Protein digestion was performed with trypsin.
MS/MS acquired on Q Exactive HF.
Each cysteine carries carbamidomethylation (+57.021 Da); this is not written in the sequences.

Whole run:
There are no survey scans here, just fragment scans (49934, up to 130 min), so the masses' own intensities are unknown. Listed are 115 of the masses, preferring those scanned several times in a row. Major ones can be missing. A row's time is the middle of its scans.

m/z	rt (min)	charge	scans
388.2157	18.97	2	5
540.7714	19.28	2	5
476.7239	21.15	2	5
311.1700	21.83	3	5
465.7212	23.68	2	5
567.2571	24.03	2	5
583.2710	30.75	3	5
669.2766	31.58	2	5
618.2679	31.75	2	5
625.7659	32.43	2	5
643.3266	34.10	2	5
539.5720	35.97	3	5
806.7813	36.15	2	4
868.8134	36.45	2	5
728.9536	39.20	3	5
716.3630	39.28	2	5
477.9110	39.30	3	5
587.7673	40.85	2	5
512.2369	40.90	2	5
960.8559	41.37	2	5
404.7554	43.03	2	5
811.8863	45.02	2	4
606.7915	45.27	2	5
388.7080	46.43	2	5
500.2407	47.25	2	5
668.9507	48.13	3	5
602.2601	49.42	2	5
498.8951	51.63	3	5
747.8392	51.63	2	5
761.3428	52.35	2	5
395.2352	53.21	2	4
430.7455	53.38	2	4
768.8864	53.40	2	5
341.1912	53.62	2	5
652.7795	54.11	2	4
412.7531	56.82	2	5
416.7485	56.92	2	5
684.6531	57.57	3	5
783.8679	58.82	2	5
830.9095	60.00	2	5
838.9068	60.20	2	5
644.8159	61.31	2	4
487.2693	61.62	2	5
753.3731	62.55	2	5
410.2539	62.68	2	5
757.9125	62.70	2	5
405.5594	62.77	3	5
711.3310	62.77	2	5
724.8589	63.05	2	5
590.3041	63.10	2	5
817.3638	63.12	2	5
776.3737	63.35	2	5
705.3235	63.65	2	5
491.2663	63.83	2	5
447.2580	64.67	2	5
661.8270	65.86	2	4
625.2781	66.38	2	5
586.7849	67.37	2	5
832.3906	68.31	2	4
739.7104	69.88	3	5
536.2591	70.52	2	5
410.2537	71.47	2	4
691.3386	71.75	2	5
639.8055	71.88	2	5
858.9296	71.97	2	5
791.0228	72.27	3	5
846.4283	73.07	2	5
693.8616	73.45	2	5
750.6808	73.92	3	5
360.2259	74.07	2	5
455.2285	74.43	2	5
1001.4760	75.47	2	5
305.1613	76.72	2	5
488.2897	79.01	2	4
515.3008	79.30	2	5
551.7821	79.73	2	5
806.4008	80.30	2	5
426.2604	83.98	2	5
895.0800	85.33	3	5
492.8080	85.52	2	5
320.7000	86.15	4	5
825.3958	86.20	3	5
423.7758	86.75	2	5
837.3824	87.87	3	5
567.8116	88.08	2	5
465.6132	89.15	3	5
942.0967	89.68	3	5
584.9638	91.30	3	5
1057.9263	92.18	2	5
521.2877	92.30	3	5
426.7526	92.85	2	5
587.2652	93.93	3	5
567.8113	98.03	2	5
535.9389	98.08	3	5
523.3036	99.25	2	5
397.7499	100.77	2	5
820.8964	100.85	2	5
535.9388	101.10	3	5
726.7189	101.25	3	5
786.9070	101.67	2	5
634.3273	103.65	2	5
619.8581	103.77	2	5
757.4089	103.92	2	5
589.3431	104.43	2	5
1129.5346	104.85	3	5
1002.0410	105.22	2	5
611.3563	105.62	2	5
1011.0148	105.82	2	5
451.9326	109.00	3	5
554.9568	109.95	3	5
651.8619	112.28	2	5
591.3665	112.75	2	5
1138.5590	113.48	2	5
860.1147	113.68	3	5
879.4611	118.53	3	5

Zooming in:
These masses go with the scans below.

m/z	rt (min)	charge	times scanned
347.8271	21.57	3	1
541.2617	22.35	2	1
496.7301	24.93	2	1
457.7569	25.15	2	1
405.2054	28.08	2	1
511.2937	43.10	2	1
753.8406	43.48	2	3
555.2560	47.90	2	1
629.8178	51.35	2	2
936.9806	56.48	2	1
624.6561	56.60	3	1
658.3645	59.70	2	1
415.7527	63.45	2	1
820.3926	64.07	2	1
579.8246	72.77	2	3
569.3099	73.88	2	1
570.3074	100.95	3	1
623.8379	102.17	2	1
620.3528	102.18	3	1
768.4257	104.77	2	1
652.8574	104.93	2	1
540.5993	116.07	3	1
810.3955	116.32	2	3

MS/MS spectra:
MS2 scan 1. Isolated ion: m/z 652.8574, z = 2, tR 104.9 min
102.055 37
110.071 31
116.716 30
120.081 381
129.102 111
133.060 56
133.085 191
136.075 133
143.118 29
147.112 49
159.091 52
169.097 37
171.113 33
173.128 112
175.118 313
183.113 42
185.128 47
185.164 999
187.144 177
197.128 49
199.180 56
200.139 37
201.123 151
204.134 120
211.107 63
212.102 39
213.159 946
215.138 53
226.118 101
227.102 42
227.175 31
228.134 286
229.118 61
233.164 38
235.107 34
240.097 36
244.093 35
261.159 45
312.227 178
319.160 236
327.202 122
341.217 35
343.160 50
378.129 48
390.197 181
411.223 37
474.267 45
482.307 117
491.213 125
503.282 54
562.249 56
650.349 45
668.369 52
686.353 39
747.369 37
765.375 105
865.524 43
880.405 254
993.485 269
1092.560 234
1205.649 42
Peptide call: VLVIDDFLAN(deam)GK
Estimated probability: 99%
What each peak is:
  147.112 y1
  204.134 y2
  319.160 y3
  390.197 y4
  503.282 y5
  650.349 y6
  765.375 y7
  880.405 y8
  993.485 y9
  1092.560 y10
  1205.649 y11
  213.159 b2
  312.227 b3
  129.102 y1-18
  747.369 y7-18
  185.164 a2
  185.128 internal LA
  201.123 internal ID-28
  229.118 internal ID
  233.164 internal FL-28
  244.093 internal AN(deam)G
  261.159 internal FL
  378.129 internal DDF
  491.213 internal IDDF
  120.081 imm. F

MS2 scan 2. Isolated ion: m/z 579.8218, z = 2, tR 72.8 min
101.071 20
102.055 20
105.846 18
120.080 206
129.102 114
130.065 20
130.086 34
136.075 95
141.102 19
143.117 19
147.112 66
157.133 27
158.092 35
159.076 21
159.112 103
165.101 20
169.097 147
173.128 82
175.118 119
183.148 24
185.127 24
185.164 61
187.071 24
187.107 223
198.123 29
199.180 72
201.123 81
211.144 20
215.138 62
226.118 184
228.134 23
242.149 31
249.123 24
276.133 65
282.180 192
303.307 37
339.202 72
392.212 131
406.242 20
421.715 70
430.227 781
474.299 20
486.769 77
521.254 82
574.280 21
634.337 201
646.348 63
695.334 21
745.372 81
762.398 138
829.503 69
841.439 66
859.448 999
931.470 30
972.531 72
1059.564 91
Peptide call: VSLPQLETGSK
Estimated probability: 99%
What each peak is:
  147.112 y1
  392.212 y4
  521.254 y5
  634.337 y6
  762.398 y7
  859.448 y8
  430.227 y8^2
  972.531 y9
  486.769 y9^2
  1059.564 y10
  187.107 b2
  129.102 y1-18
  130.086 y1-17
  745.372 y7-17
  841.439 y8-18
  421.715 y8-17^2
  169.097 b2-18
  282.180 b3-18
  159.112 a2
  159.076 internal TG
  173.128 internal SL-28
  183.148 internal LP-28
  198.123 internal PQ-28
  201.123 internal SL
  211.144 internal LP
  226.118 internal PQ
  242.149 internal QL
  339.202 internal LPQ
  101.071 imm. Q
  102.055 imm. E

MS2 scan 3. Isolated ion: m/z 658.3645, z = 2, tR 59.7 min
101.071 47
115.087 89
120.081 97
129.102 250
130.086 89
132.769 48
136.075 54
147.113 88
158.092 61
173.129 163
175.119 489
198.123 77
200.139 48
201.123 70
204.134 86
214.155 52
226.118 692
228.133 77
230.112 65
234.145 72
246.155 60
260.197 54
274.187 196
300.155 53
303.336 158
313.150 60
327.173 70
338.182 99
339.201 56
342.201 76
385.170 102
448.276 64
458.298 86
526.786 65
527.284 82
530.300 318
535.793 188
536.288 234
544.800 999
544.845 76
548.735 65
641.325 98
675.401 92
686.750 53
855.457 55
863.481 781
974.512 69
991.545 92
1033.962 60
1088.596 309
Peptide call: GGLPQSTGAVTLSK
Estimated probability: 99%
What each peak is:
  147.113 y1
  234.145 y2
  448.276 y4
  675.401 y7
  863.481 y9
  991.545 y10
  1088.596 y11
  544.800 y11^2
  228.133 b3
  641.325 b7
  129.102 y1-18
  130.086 y1-17
  974.512 y10-17
  535.793 y11-18^2
  536.288 y11-17^2
  200.139 a3
  173.129 internal VT-28
  198.123 internal PQ-28
  201.123 internal VT
  226.118 internal PQ
  230.112 internal TGA
  313.150 internal PQS
  339.201 internal LPQ
  101.071 imm. Q

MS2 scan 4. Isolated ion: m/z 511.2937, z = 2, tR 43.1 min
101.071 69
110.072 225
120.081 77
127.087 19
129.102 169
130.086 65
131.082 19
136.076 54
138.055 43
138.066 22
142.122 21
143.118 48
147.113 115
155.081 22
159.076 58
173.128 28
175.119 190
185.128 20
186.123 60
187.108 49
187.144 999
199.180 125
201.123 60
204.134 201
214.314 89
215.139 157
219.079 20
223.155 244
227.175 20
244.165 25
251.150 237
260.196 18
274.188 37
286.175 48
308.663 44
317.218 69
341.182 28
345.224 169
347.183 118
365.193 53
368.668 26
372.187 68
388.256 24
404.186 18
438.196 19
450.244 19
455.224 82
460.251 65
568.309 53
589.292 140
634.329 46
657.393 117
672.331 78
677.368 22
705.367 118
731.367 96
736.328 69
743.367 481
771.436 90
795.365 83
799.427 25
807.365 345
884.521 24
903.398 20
Peptide call: HLNPTAAIGK
Estimated probability: 99%
What each peak is:
  147.113 y1
  204.134 y2
  317.218 y3
  388.256 y4
  657.393 y7
  771.436 y8
  884.521 y9
  251.150 b2
  365.193 b3
  634.329 b6
  705.367 b7
  129.102 y1-18
  130.086 y1-17
  186.123 y2-18
  187.108 y2-17
  347.183 b3-18
  308.663 b6-18^2
  223.155 a2
  677.368 a7
  341.182 internal PTAA
  110.072 imm. H
Probably co-isolated: TIAM(ox)EDGLR (2+), giving y1 175.119, b2 215.139, b3 286.175, y3 345.224, y4 460.251, y5 589.292, y6 736.328, y7 807.365

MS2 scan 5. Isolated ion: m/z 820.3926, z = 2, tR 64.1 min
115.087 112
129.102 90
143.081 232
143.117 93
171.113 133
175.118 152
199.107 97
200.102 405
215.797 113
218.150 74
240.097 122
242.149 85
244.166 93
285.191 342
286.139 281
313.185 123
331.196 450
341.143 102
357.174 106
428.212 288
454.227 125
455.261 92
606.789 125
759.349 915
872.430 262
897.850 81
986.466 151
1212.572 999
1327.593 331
Peptide call: AAGLDPENLPESDPSK
Estimated probability: 99%
What each peak is:
  331.196 y3
  759.349 y7
  872.430 y8
  986.466 y9
  1212.572 y11
  606.789 y11^2
  1327.593 y12
  143.081 b2
  200.102 b3
  313.185 b4
  428.212 b5
  129.102 y1-18
  115.087 a2
  285.191 a4
  143.117 internal GL-28
  171.113 internal GL
  242.149 internal AGL
  286.139 internal GLD
  341.143 internal PEN
  357.174 internal ENL
  454.227 internal PENL

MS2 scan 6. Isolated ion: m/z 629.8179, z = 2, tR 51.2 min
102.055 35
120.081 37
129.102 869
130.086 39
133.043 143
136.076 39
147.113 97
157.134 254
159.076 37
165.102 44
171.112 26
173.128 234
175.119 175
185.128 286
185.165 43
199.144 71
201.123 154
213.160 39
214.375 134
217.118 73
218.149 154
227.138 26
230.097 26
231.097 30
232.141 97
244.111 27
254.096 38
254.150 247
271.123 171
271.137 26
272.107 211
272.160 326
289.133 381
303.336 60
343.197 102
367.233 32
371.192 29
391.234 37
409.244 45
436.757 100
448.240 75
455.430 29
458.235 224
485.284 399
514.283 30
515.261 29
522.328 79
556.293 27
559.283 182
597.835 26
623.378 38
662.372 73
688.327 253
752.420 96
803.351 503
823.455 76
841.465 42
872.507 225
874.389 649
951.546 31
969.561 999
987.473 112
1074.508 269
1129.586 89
Peptide call: LASLADETPEGR
Estimated probability: 99%
What each peak is:
  175.119 y1
  232.141 y2
  458.235 y4
  559.283 y5
  688.327 y6
  803.351 y7
  874.389 y8
  987.473 y9
  1074.508 y10
  185.128 b2
  272.160 b3
  254.150 b3-18
  367.233 b4-18
  157.134 a2
  343.197 internal ASLA
  102.055 imm. E

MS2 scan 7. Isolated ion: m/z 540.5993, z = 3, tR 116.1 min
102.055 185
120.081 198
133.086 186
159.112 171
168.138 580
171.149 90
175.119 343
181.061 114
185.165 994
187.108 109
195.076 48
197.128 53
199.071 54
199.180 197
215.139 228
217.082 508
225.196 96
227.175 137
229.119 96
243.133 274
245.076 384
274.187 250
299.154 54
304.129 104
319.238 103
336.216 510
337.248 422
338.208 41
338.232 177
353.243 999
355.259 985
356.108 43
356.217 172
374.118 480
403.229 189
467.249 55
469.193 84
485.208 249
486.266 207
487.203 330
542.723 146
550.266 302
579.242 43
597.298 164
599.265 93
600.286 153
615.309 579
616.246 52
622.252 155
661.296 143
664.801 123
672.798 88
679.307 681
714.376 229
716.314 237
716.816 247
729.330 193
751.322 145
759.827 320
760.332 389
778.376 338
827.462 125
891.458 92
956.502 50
Peptide call: DEELLELVEM(ox)EVR
Estimated probability: 99%
What each peak is:
  175.119 y1
  274.187 y2
  403.229 y3
  550.266 y4
  679.307 y5
  778.376 y6
  891.458 y7
  245.076 b2
  374.118 b3
  487.203 b4
  600.286 b5
  729.330 b6
  486.266 y4-64
  615.309 y5-64
  661.296 y5-18
  714.376 y6-64
  827.462 y7-64
  956.502 y8-64
  356.108 b3-18
  469.193 b4-18
  217.082 a2
  338.208 internal ELL-18
  356.217 internal ELL
  102.055 imm. E

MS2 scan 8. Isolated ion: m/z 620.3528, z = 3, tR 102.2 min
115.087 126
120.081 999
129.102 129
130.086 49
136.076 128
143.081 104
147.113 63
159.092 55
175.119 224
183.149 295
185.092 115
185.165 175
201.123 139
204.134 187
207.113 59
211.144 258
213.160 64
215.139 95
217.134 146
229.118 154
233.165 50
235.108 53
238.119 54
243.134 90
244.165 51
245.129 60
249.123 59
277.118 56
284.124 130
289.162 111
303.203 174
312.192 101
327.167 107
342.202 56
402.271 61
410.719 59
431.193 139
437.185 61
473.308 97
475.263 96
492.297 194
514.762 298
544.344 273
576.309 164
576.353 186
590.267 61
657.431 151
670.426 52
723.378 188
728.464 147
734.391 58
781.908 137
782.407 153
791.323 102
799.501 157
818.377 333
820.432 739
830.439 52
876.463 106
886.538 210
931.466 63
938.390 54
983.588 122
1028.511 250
Peptide call: AAFM(ox)KPLTPSAALAAVVGK
Estimated probability: 98%
What each peak is:
  147.113 y1
  204.134 y2
  303.203 y3
  402.271 y4
  473.308 y5
  544.344 y6
  657.431 y7
  728.464 y8
  799.501 y9
  886.538 y10
  983.588 y11
  492.297 y11^2
  143.081 b2
  437.185 b4
  876.463 b8
  129.102 y1-18
  130.086 y1-17
  115.087 a2
  312.192 internal PLT
  327.167 internal PSAA
  120.081 imm. F

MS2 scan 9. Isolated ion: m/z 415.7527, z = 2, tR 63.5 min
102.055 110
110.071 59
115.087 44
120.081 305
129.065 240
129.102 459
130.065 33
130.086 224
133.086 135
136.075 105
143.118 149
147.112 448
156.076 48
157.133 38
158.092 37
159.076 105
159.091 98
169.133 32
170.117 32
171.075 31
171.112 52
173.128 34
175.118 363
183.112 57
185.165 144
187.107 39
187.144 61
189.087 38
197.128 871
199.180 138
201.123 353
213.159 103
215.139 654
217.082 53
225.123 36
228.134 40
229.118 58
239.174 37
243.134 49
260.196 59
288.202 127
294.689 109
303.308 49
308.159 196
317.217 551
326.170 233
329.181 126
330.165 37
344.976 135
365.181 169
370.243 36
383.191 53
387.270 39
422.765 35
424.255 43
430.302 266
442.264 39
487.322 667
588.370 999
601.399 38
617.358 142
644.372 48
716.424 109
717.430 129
Peptide call: ELTGLGLK
Estimated probability: 65%
Lower-ranked matches: EITGLGLK - 30%
These differ only by I and L, which have the same mass.
What each peak is under the best match:
  147.112 y1
  260.196 y2
  317.217 y3
  430.302 y4
  487.322 y5
  588.370 y6
  294.689 y6^2
  243.134 b2
  129.102 y1-18
  130.086 y1-17
  225.123 b2-18
  326.170 b3-18
  383.191 b4-18
  102.055 a1
  215.139 a2
  143.118 internal GL-28
  159.076 internal TG
  171.112 internal GL
  228.134 internal GLG
  329.181 internal TGLG

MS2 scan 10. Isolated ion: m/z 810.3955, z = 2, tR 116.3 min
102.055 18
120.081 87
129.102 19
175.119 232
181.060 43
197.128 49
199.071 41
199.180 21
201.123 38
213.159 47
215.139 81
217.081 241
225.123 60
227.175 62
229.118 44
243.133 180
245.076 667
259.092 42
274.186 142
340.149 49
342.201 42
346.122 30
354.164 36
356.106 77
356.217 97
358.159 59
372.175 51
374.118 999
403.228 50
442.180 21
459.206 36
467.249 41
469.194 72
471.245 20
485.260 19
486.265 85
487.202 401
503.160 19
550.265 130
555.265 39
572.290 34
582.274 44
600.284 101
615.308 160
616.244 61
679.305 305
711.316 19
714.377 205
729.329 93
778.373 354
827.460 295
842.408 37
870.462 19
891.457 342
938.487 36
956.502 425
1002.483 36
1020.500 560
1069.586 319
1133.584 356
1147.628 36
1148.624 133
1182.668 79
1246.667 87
The same neutral mass as scan 7, in a different charge state and at about the same time. The peaks in common include that scan's b6, y1, y2, y3, y4, y5, y6 and y7.
Peptide call: DEELLELVEM(ox)EVR
Estimated probability: 99%
What each peak is:
  175.119 y1
  274.186 y2
  403.228 y3
  550.265 y4
  679.305 y5
  778.373 y6
  891.457 y7
  1020.500 y8
  1133.584 y9
  1246.667 y10
  245.076 b2
  374.118 b3
  487.202 b4
  600.284 b5
  729.329 b6
  842.408 b7
  486.265 y4-64
  615.308 y5-64
  714.377 y6-64
  827.460 y7-64
  956.502 y8-64
  1002.483 y8-18
  1069.586 y9-64
  1182.668 y10-64
  356.106 b3-18
  469.194 b4-18
  582.274 b5-18
  711.316 b6-18
  217.081 a2
  346.122 a3
  459.206 a4
  572.290 a5
  199.180 internal LL-28
  201.123 internal VE-28
  213.159 internal LV
  215.139 internal EL-28
  225.123 internal EL-18
  227.175 internal LL
  229.118 internal VE
  243.133 internal EL
  259.092 internal EE
  342.201 internal ELV
  354.164 internal EEL-18
  356.217 internal ELL
  372.175 internal EEL
  471.245 internal ELVE
  485.260 internal EELL
  102.055 imm. E

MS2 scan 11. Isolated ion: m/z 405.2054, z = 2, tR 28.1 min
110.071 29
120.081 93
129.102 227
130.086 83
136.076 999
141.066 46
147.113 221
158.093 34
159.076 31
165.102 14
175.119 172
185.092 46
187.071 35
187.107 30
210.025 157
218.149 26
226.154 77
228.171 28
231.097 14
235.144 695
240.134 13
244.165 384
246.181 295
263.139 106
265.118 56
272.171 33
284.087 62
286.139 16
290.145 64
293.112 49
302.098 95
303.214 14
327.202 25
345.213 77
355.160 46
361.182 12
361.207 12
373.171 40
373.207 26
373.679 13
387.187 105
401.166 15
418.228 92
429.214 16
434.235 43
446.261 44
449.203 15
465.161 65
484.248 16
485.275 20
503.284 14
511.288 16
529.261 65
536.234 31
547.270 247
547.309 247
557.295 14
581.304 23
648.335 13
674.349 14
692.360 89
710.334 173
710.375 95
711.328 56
Peptide call: VYEGDVK
Estimated probability: 99%
What each peak is:
  147.113 y1
  246.181 y2
  361.207 y3
  418.228 y4
  547.270 y5
  710.334 y6
  263.139 b2
  449.203 b4
  129.102 y1-18
  130.086 y1-17
  228.171 y2-18
  529.261 y5-18
  235.144 a2
  159.076 internal EG-28
  187.071 internal EG
  265.118 internal YE-28
  284.087 internal EGD-18
  293.112 internal YE
  302.098 internal EGD
  401.166 internal EGDV
  465.161 internal YEGD
  136.076 imm. Y

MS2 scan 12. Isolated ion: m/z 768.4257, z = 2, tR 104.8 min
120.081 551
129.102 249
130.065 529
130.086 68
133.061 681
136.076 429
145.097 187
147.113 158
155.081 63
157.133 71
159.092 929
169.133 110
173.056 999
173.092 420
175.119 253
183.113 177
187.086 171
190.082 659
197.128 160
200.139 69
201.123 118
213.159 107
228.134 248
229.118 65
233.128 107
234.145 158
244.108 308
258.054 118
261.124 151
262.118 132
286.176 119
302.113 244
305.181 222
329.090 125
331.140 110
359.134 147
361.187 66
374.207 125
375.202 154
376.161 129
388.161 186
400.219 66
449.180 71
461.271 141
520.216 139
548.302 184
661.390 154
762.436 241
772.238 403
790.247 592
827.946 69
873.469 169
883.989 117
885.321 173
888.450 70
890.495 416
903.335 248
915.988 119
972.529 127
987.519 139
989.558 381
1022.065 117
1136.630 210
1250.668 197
Peptide call: TALNFVQTLSGVASK
Estimated probability: 99%
What each peak is:
  147.113 y1
  234.145 y2
  305.181 y3
  461.271 y5
  548.302 y6
  661.390 y7
  762.436 y8
  890.495 y9
  989.558 y10
  1136.630 y11
  1250.668 y12
  173.092 b2
  286.176 b3
  400.219 b4
  129.102 y1-18
  130.086 y1-17
  873.469 y9-17
  972.529 y10-17
  155.081 b2-18
  145.097 a2
  228.134 internal GVA
  361.187 internal NFV
  375.202 internal LNF
  120.081 imm. F

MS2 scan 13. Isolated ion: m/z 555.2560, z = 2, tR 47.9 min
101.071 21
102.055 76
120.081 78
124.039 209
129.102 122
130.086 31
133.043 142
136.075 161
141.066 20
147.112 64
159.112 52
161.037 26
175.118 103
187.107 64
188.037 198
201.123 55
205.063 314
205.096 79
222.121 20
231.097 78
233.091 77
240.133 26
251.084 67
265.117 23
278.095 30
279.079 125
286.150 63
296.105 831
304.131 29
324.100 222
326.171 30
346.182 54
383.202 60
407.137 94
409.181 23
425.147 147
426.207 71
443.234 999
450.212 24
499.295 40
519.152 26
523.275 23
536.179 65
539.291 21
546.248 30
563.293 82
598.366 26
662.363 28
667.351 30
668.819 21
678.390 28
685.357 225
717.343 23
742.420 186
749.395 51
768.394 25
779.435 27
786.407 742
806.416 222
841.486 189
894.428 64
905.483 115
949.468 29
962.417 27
Peptide call: CYTEIPGGGR
Estimated probability: 99%
What each peak is:
  175.118 y1
  346.182 y4
  443.234 y5
  222.121 y5^2
  685.357 y7
  786.407 y8
  949.468 y9
  324.100 b2
  425.147 b3
  426.207 y5-17
  539.291 y6-17
  667.351 y7-18
  768.394 y8-18
  407.137 b3-18
  536.179 b4-18
  133.043 a1
  296.105 a2
  546.248 p-18^2
  231.097 internal TE
  265.117 internal YT
  102.055 imm. E
  136.075 imm. Y

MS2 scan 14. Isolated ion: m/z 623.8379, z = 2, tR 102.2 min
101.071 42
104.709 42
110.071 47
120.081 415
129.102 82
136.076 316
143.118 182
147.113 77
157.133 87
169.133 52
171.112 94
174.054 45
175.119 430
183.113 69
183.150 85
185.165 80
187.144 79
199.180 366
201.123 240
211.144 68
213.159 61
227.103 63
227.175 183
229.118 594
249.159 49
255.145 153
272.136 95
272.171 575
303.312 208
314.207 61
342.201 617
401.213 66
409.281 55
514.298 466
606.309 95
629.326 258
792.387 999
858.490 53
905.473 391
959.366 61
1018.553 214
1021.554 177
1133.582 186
Peptide call: IDLLYDIEPR
Estimated probability: 99%
What each peak is:
  175.119 y1
  272.171 y2
  401.213 y3
  514.298 y4
  629.326 y5
  792.387 y6
  905.473 y7
  1018.553 y8
  1133.582 y9
  229.118 b2
  342.201 b3
  255.145 y2-17
  201.123 a2
  314.207 a3
  199.180 internal LL-28
  227.103 internal EP
  227.175 internal LL
  136.076 imm. Y

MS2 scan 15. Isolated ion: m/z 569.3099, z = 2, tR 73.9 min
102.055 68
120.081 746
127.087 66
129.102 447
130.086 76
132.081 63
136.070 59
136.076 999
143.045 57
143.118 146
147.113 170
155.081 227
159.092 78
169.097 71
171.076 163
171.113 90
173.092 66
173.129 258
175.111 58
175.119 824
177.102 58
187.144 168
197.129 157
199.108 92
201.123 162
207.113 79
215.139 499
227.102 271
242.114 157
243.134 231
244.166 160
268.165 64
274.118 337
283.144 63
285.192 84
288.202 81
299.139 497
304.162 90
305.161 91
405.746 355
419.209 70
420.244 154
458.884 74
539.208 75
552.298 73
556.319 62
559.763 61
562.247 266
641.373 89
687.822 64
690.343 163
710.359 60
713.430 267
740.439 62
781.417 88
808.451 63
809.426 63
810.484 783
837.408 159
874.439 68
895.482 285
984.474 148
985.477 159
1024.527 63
Peptide call: LESFLQTATK
Estimated probability: 98%
What each peak is:
  147.113 y1
  420.244 y4
  808.451 y7
  895.482 y8
  1024.527 y9
  243.134 b2
  129.102 y1-18
  130.086 y1-17
  215.139 a2
  102.055 imm. E
  120.081 imm. F

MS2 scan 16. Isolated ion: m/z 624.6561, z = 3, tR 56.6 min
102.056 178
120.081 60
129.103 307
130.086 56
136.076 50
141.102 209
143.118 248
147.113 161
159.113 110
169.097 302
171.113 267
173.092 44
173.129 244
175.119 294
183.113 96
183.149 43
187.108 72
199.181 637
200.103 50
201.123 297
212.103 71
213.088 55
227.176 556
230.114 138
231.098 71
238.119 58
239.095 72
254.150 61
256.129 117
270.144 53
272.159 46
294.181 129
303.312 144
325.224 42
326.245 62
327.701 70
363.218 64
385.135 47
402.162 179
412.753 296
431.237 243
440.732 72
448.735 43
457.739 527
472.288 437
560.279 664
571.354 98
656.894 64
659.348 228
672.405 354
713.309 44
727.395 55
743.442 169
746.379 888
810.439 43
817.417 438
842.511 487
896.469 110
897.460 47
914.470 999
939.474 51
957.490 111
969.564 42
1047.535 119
Peptide call: IIVTQGDTEPASVEQQR isolated at M+1
Estimated probability: 99%
What each peak is:
  175.119 y1
  431.237 y3
  560.279 y4
  659.348 y5
  746.379 y6
  817.417 y7
  914.470 y8
  457.739 y8^2
  227.176 b2
  326.245 b3
  727.395 b7
  957.490 b9
  448.735 y8-18^2
  810.439 b8-18
  939.474 b9-18
  199.181 a2
  141.102 internal PA-28
  159.113 internal SV-28
  169.097 internal PA
  173.129 internal VT-28
  183.113 internal VT-18
  187.108 internal SV
  201.123 internal VT
  212.103 internal TQ-18
  213.088 internal TE-18
  230.114 internal TQ
  231.098 internal TE
  238.119 internal PAS-18
  256.129 internal PAS
  402.162 internal TQGD
  102.056 imm. E

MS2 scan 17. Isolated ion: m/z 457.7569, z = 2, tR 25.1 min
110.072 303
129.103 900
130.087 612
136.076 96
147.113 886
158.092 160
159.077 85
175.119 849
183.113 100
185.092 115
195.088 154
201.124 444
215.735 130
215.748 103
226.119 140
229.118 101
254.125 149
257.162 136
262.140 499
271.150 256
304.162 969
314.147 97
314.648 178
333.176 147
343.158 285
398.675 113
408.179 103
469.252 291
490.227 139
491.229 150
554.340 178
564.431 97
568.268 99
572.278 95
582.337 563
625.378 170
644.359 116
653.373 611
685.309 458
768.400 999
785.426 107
Peptide call: NRPTLADK
Estimated probability: 99%
What each peak is:
  147.113 y1
  262.140 y2
  333.176 y3
  644.359 y6
  271.150 b2
  469.252 b4
  582.337 b5
  653.373 b6
  768.400 b7
  129.103 y1-18
  130.087 y1-17
  254.125 b2-17
  554.340 a5
  625.378 a6

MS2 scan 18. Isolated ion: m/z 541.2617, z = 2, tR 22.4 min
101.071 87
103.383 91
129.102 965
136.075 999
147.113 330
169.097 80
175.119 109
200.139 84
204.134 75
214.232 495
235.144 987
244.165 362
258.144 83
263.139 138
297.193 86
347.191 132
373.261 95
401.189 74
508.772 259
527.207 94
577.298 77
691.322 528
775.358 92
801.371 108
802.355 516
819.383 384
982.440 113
Peptide call: VYQSEQAEK
Estimated probability: 95%
What each peak is:
  147.113 y1
  347.191 y3
  691.322 y6
  819.383 y7
  982.440 y8
  263.139 b2
  129.102 y1-18
  258.144 y2-18
  801.371 y7-18
  802.355 y7-17
  401.189 y7-18^2
  235.144 a2
  101.071 imm. Q
  136.075 imm. Y

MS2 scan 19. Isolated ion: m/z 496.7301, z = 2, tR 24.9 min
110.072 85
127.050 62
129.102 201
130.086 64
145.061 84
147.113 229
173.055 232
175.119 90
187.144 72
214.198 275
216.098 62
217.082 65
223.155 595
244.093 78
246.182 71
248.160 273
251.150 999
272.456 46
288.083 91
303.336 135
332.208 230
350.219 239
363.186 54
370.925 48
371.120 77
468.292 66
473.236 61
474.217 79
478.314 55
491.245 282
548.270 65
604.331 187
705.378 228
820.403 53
Peptide call: DGDTIQDTK
Estimated probability: 99%
What each peak is:
  147.113 y1
  248.160 y2
  363.186 y3
  491.245 y4
  604.331 y5
  705.378 y6
  820.403 y7
  173.055 b2
  288.083 b3
  129.102 y1-18
  130.086 y1-17
  473.236 y4-18
  474.217 y4-17
  371.120 b4-18
  145.061 a2

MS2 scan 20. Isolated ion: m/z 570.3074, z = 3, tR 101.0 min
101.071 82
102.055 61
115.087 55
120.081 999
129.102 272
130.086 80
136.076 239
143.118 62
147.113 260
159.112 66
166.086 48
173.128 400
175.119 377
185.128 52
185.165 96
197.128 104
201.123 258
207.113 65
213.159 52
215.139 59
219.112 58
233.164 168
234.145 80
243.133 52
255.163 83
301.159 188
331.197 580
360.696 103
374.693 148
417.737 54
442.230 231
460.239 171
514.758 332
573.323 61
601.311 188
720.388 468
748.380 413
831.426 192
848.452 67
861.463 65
Peptide call: TVRPM(ox)FLQFIEPSK
Estimated probability: 99%
What each peak is:
  147.113 y1
  234.145 y2
  331.197 y3
  460.239 y4
  573.323 y5
  720.388 y6
  360.696 y6^2
  848.452 y7
  201.123 b2
  601.311 b5
  301.159 b5^2
  748.380 b6
  374.693 b6^2
  861.463 b7
  129.102 y1-18
  130.086 y1-17
  442.230 y4-18
  831.426 y7-17
  173.128 a2
  215.139 internal IE-28
  243.133 internal IE
  101.071 imm. Q
  102.055 imm. E
  120.081 imm. F

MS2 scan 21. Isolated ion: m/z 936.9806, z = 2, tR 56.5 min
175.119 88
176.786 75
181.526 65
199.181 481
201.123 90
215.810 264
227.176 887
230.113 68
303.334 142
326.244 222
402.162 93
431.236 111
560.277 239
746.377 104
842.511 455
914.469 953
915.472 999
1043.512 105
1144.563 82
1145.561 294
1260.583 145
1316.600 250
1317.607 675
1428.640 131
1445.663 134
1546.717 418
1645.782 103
Peptide call: IIVTQGDTEPASVEQQR isolated at M+2
Estimated probability: 75%
Lower-ranked matches: IIVTQ(deam)GDTEPASVEQQR isolated at M+1 - 20%
Deamidation and a 13C precursor both add about 1 Da.
What each peak is under the best match:
  175.119 y1
  431.236 y3
  560.277 y4
  746.377 y6
  914.469 y8
  1043.512 y9
  1144.563 y10
  1316.600 y12
  227.176 b2
  326.244 b3
  199.181 a2
  201.123 internal VT
  230.113 internal TQ
  402.162 internal TQGD
  915.472 y8 13C
  1145.561 y10 13C
  1317.607 y12 13C

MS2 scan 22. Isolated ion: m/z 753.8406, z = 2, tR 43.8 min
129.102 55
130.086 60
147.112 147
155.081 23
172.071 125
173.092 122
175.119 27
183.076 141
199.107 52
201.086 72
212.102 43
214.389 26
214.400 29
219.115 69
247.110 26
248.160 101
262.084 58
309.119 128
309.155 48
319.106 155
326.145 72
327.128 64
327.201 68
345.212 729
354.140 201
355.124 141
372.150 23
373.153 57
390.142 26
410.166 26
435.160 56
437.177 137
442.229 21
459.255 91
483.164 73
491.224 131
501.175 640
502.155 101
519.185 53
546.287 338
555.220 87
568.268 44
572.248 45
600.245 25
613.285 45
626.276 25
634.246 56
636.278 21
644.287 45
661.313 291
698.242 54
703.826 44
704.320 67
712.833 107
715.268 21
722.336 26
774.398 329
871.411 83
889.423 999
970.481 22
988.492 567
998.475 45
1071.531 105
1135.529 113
Peptide call: EAGNM(ox)VDLDSNPTK
Estimated probability: 99%
What each peak is:
  147.112 y1
  248.160 y2
  345.212 y3
  459.255 y4
  546.287 y5
  661.313 y6
  774.398 y7
  889.423 y8
  988.492 y9
  1135.529 y10
  568.268 y10^2
  201.086 b2
  372.150 b4
  519.185 b5
  129.102 y1-18
  130.086 y1-17
  327.201 y3-18
  442.229 y4-17
  644.287 y6-17
  871.411 y8-18
  970.481 y9-18
  1071.531 y10-64
  183.076 b2-18
  354.140 b4-18
  355.124 b4-17
  501.175 b5-18
  502.155 b5-17
  600.245 b6-18
  715.268 b7-18
  173.092 a2
  172.071 internal GN
  199.107 internal PT
  212.102 internal NP
  219.115 internal M(ox)V-28
  247.110 internal M(ox)V
  262.084 internal NM(ox)
  319.106 internal GNM(ox)
  390.142 internal AGNM(ox)

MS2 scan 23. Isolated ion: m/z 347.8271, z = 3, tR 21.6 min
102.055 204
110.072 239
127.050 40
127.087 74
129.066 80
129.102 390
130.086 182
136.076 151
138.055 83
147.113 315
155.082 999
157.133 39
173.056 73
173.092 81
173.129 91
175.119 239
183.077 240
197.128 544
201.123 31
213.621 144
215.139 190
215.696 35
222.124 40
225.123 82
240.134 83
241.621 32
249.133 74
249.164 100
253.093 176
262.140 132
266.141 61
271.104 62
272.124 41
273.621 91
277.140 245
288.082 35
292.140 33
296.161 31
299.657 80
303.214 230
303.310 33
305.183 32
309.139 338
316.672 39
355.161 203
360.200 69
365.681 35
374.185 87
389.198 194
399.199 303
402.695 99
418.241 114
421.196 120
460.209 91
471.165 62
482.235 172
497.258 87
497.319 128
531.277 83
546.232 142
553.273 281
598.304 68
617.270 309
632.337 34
Peptide call: (pyro)-QAEIAM(ox)HDK
Estimated probability: 99%
What each peak is:
  147.113 y1
  262.140 y2
  399.199 y3
  546.232 y4
  273.621 y4^2
  617.270 y5
  309.139 y5^2
  365.681 y6^2
  183.077 b2
  129.102 y1-18
  130.086 y1-17
  482.235 y4-64
  241.621 y4-64^2
  553.273 y5-64
  277.140 y5-64^2
  421.196 y7-18^2
  155.082 a2
  471.165 internal AM(ox)HD
  102.055 imm. E
  110.072 imm. H

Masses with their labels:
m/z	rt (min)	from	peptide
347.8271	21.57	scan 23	(pyro)-QAEIAM(ox)HDK
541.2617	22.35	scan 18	VYQSEQAEK
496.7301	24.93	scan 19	DGDTIQDTK
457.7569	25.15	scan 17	NRPTLADK
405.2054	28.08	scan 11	VYEGDVK
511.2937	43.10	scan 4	HLNPTAAIGK
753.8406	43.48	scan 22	EAGNM(ox)VDLDSNPTK
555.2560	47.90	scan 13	CYTEIPGGGR
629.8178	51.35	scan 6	LASLADETPEGR
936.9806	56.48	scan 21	IIVTQGDTEPASVEQQR isolated at M+2 (uncertain)
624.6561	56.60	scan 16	IIVTQGDTEPASVEQQR isolated at M+1
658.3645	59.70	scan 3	GGLPQSTGAVTLSK
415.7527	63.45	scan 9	ELTGLGLK (I or L uncertain)
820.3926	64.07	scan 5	AAGLDPENLPESDPSK
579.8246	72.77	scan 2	VSLPQLETGSK
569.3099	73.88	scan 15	LESFLQTATK
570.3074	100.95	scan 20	TVRPM(ox)FLQFIEPSK
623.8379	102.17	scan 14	IDLLYDIEPR
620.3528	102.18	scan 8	AAFM(ox)KPLTPSAALAAVVGK
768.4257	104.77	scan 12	TALNFVQTLSGVASK
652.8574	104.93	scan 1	VLVIDDFLAN(deam)GK
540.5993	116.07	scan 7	DEELLELVEM(ox)EVR
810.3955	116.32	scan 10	DEELLELVEM(ox)EVR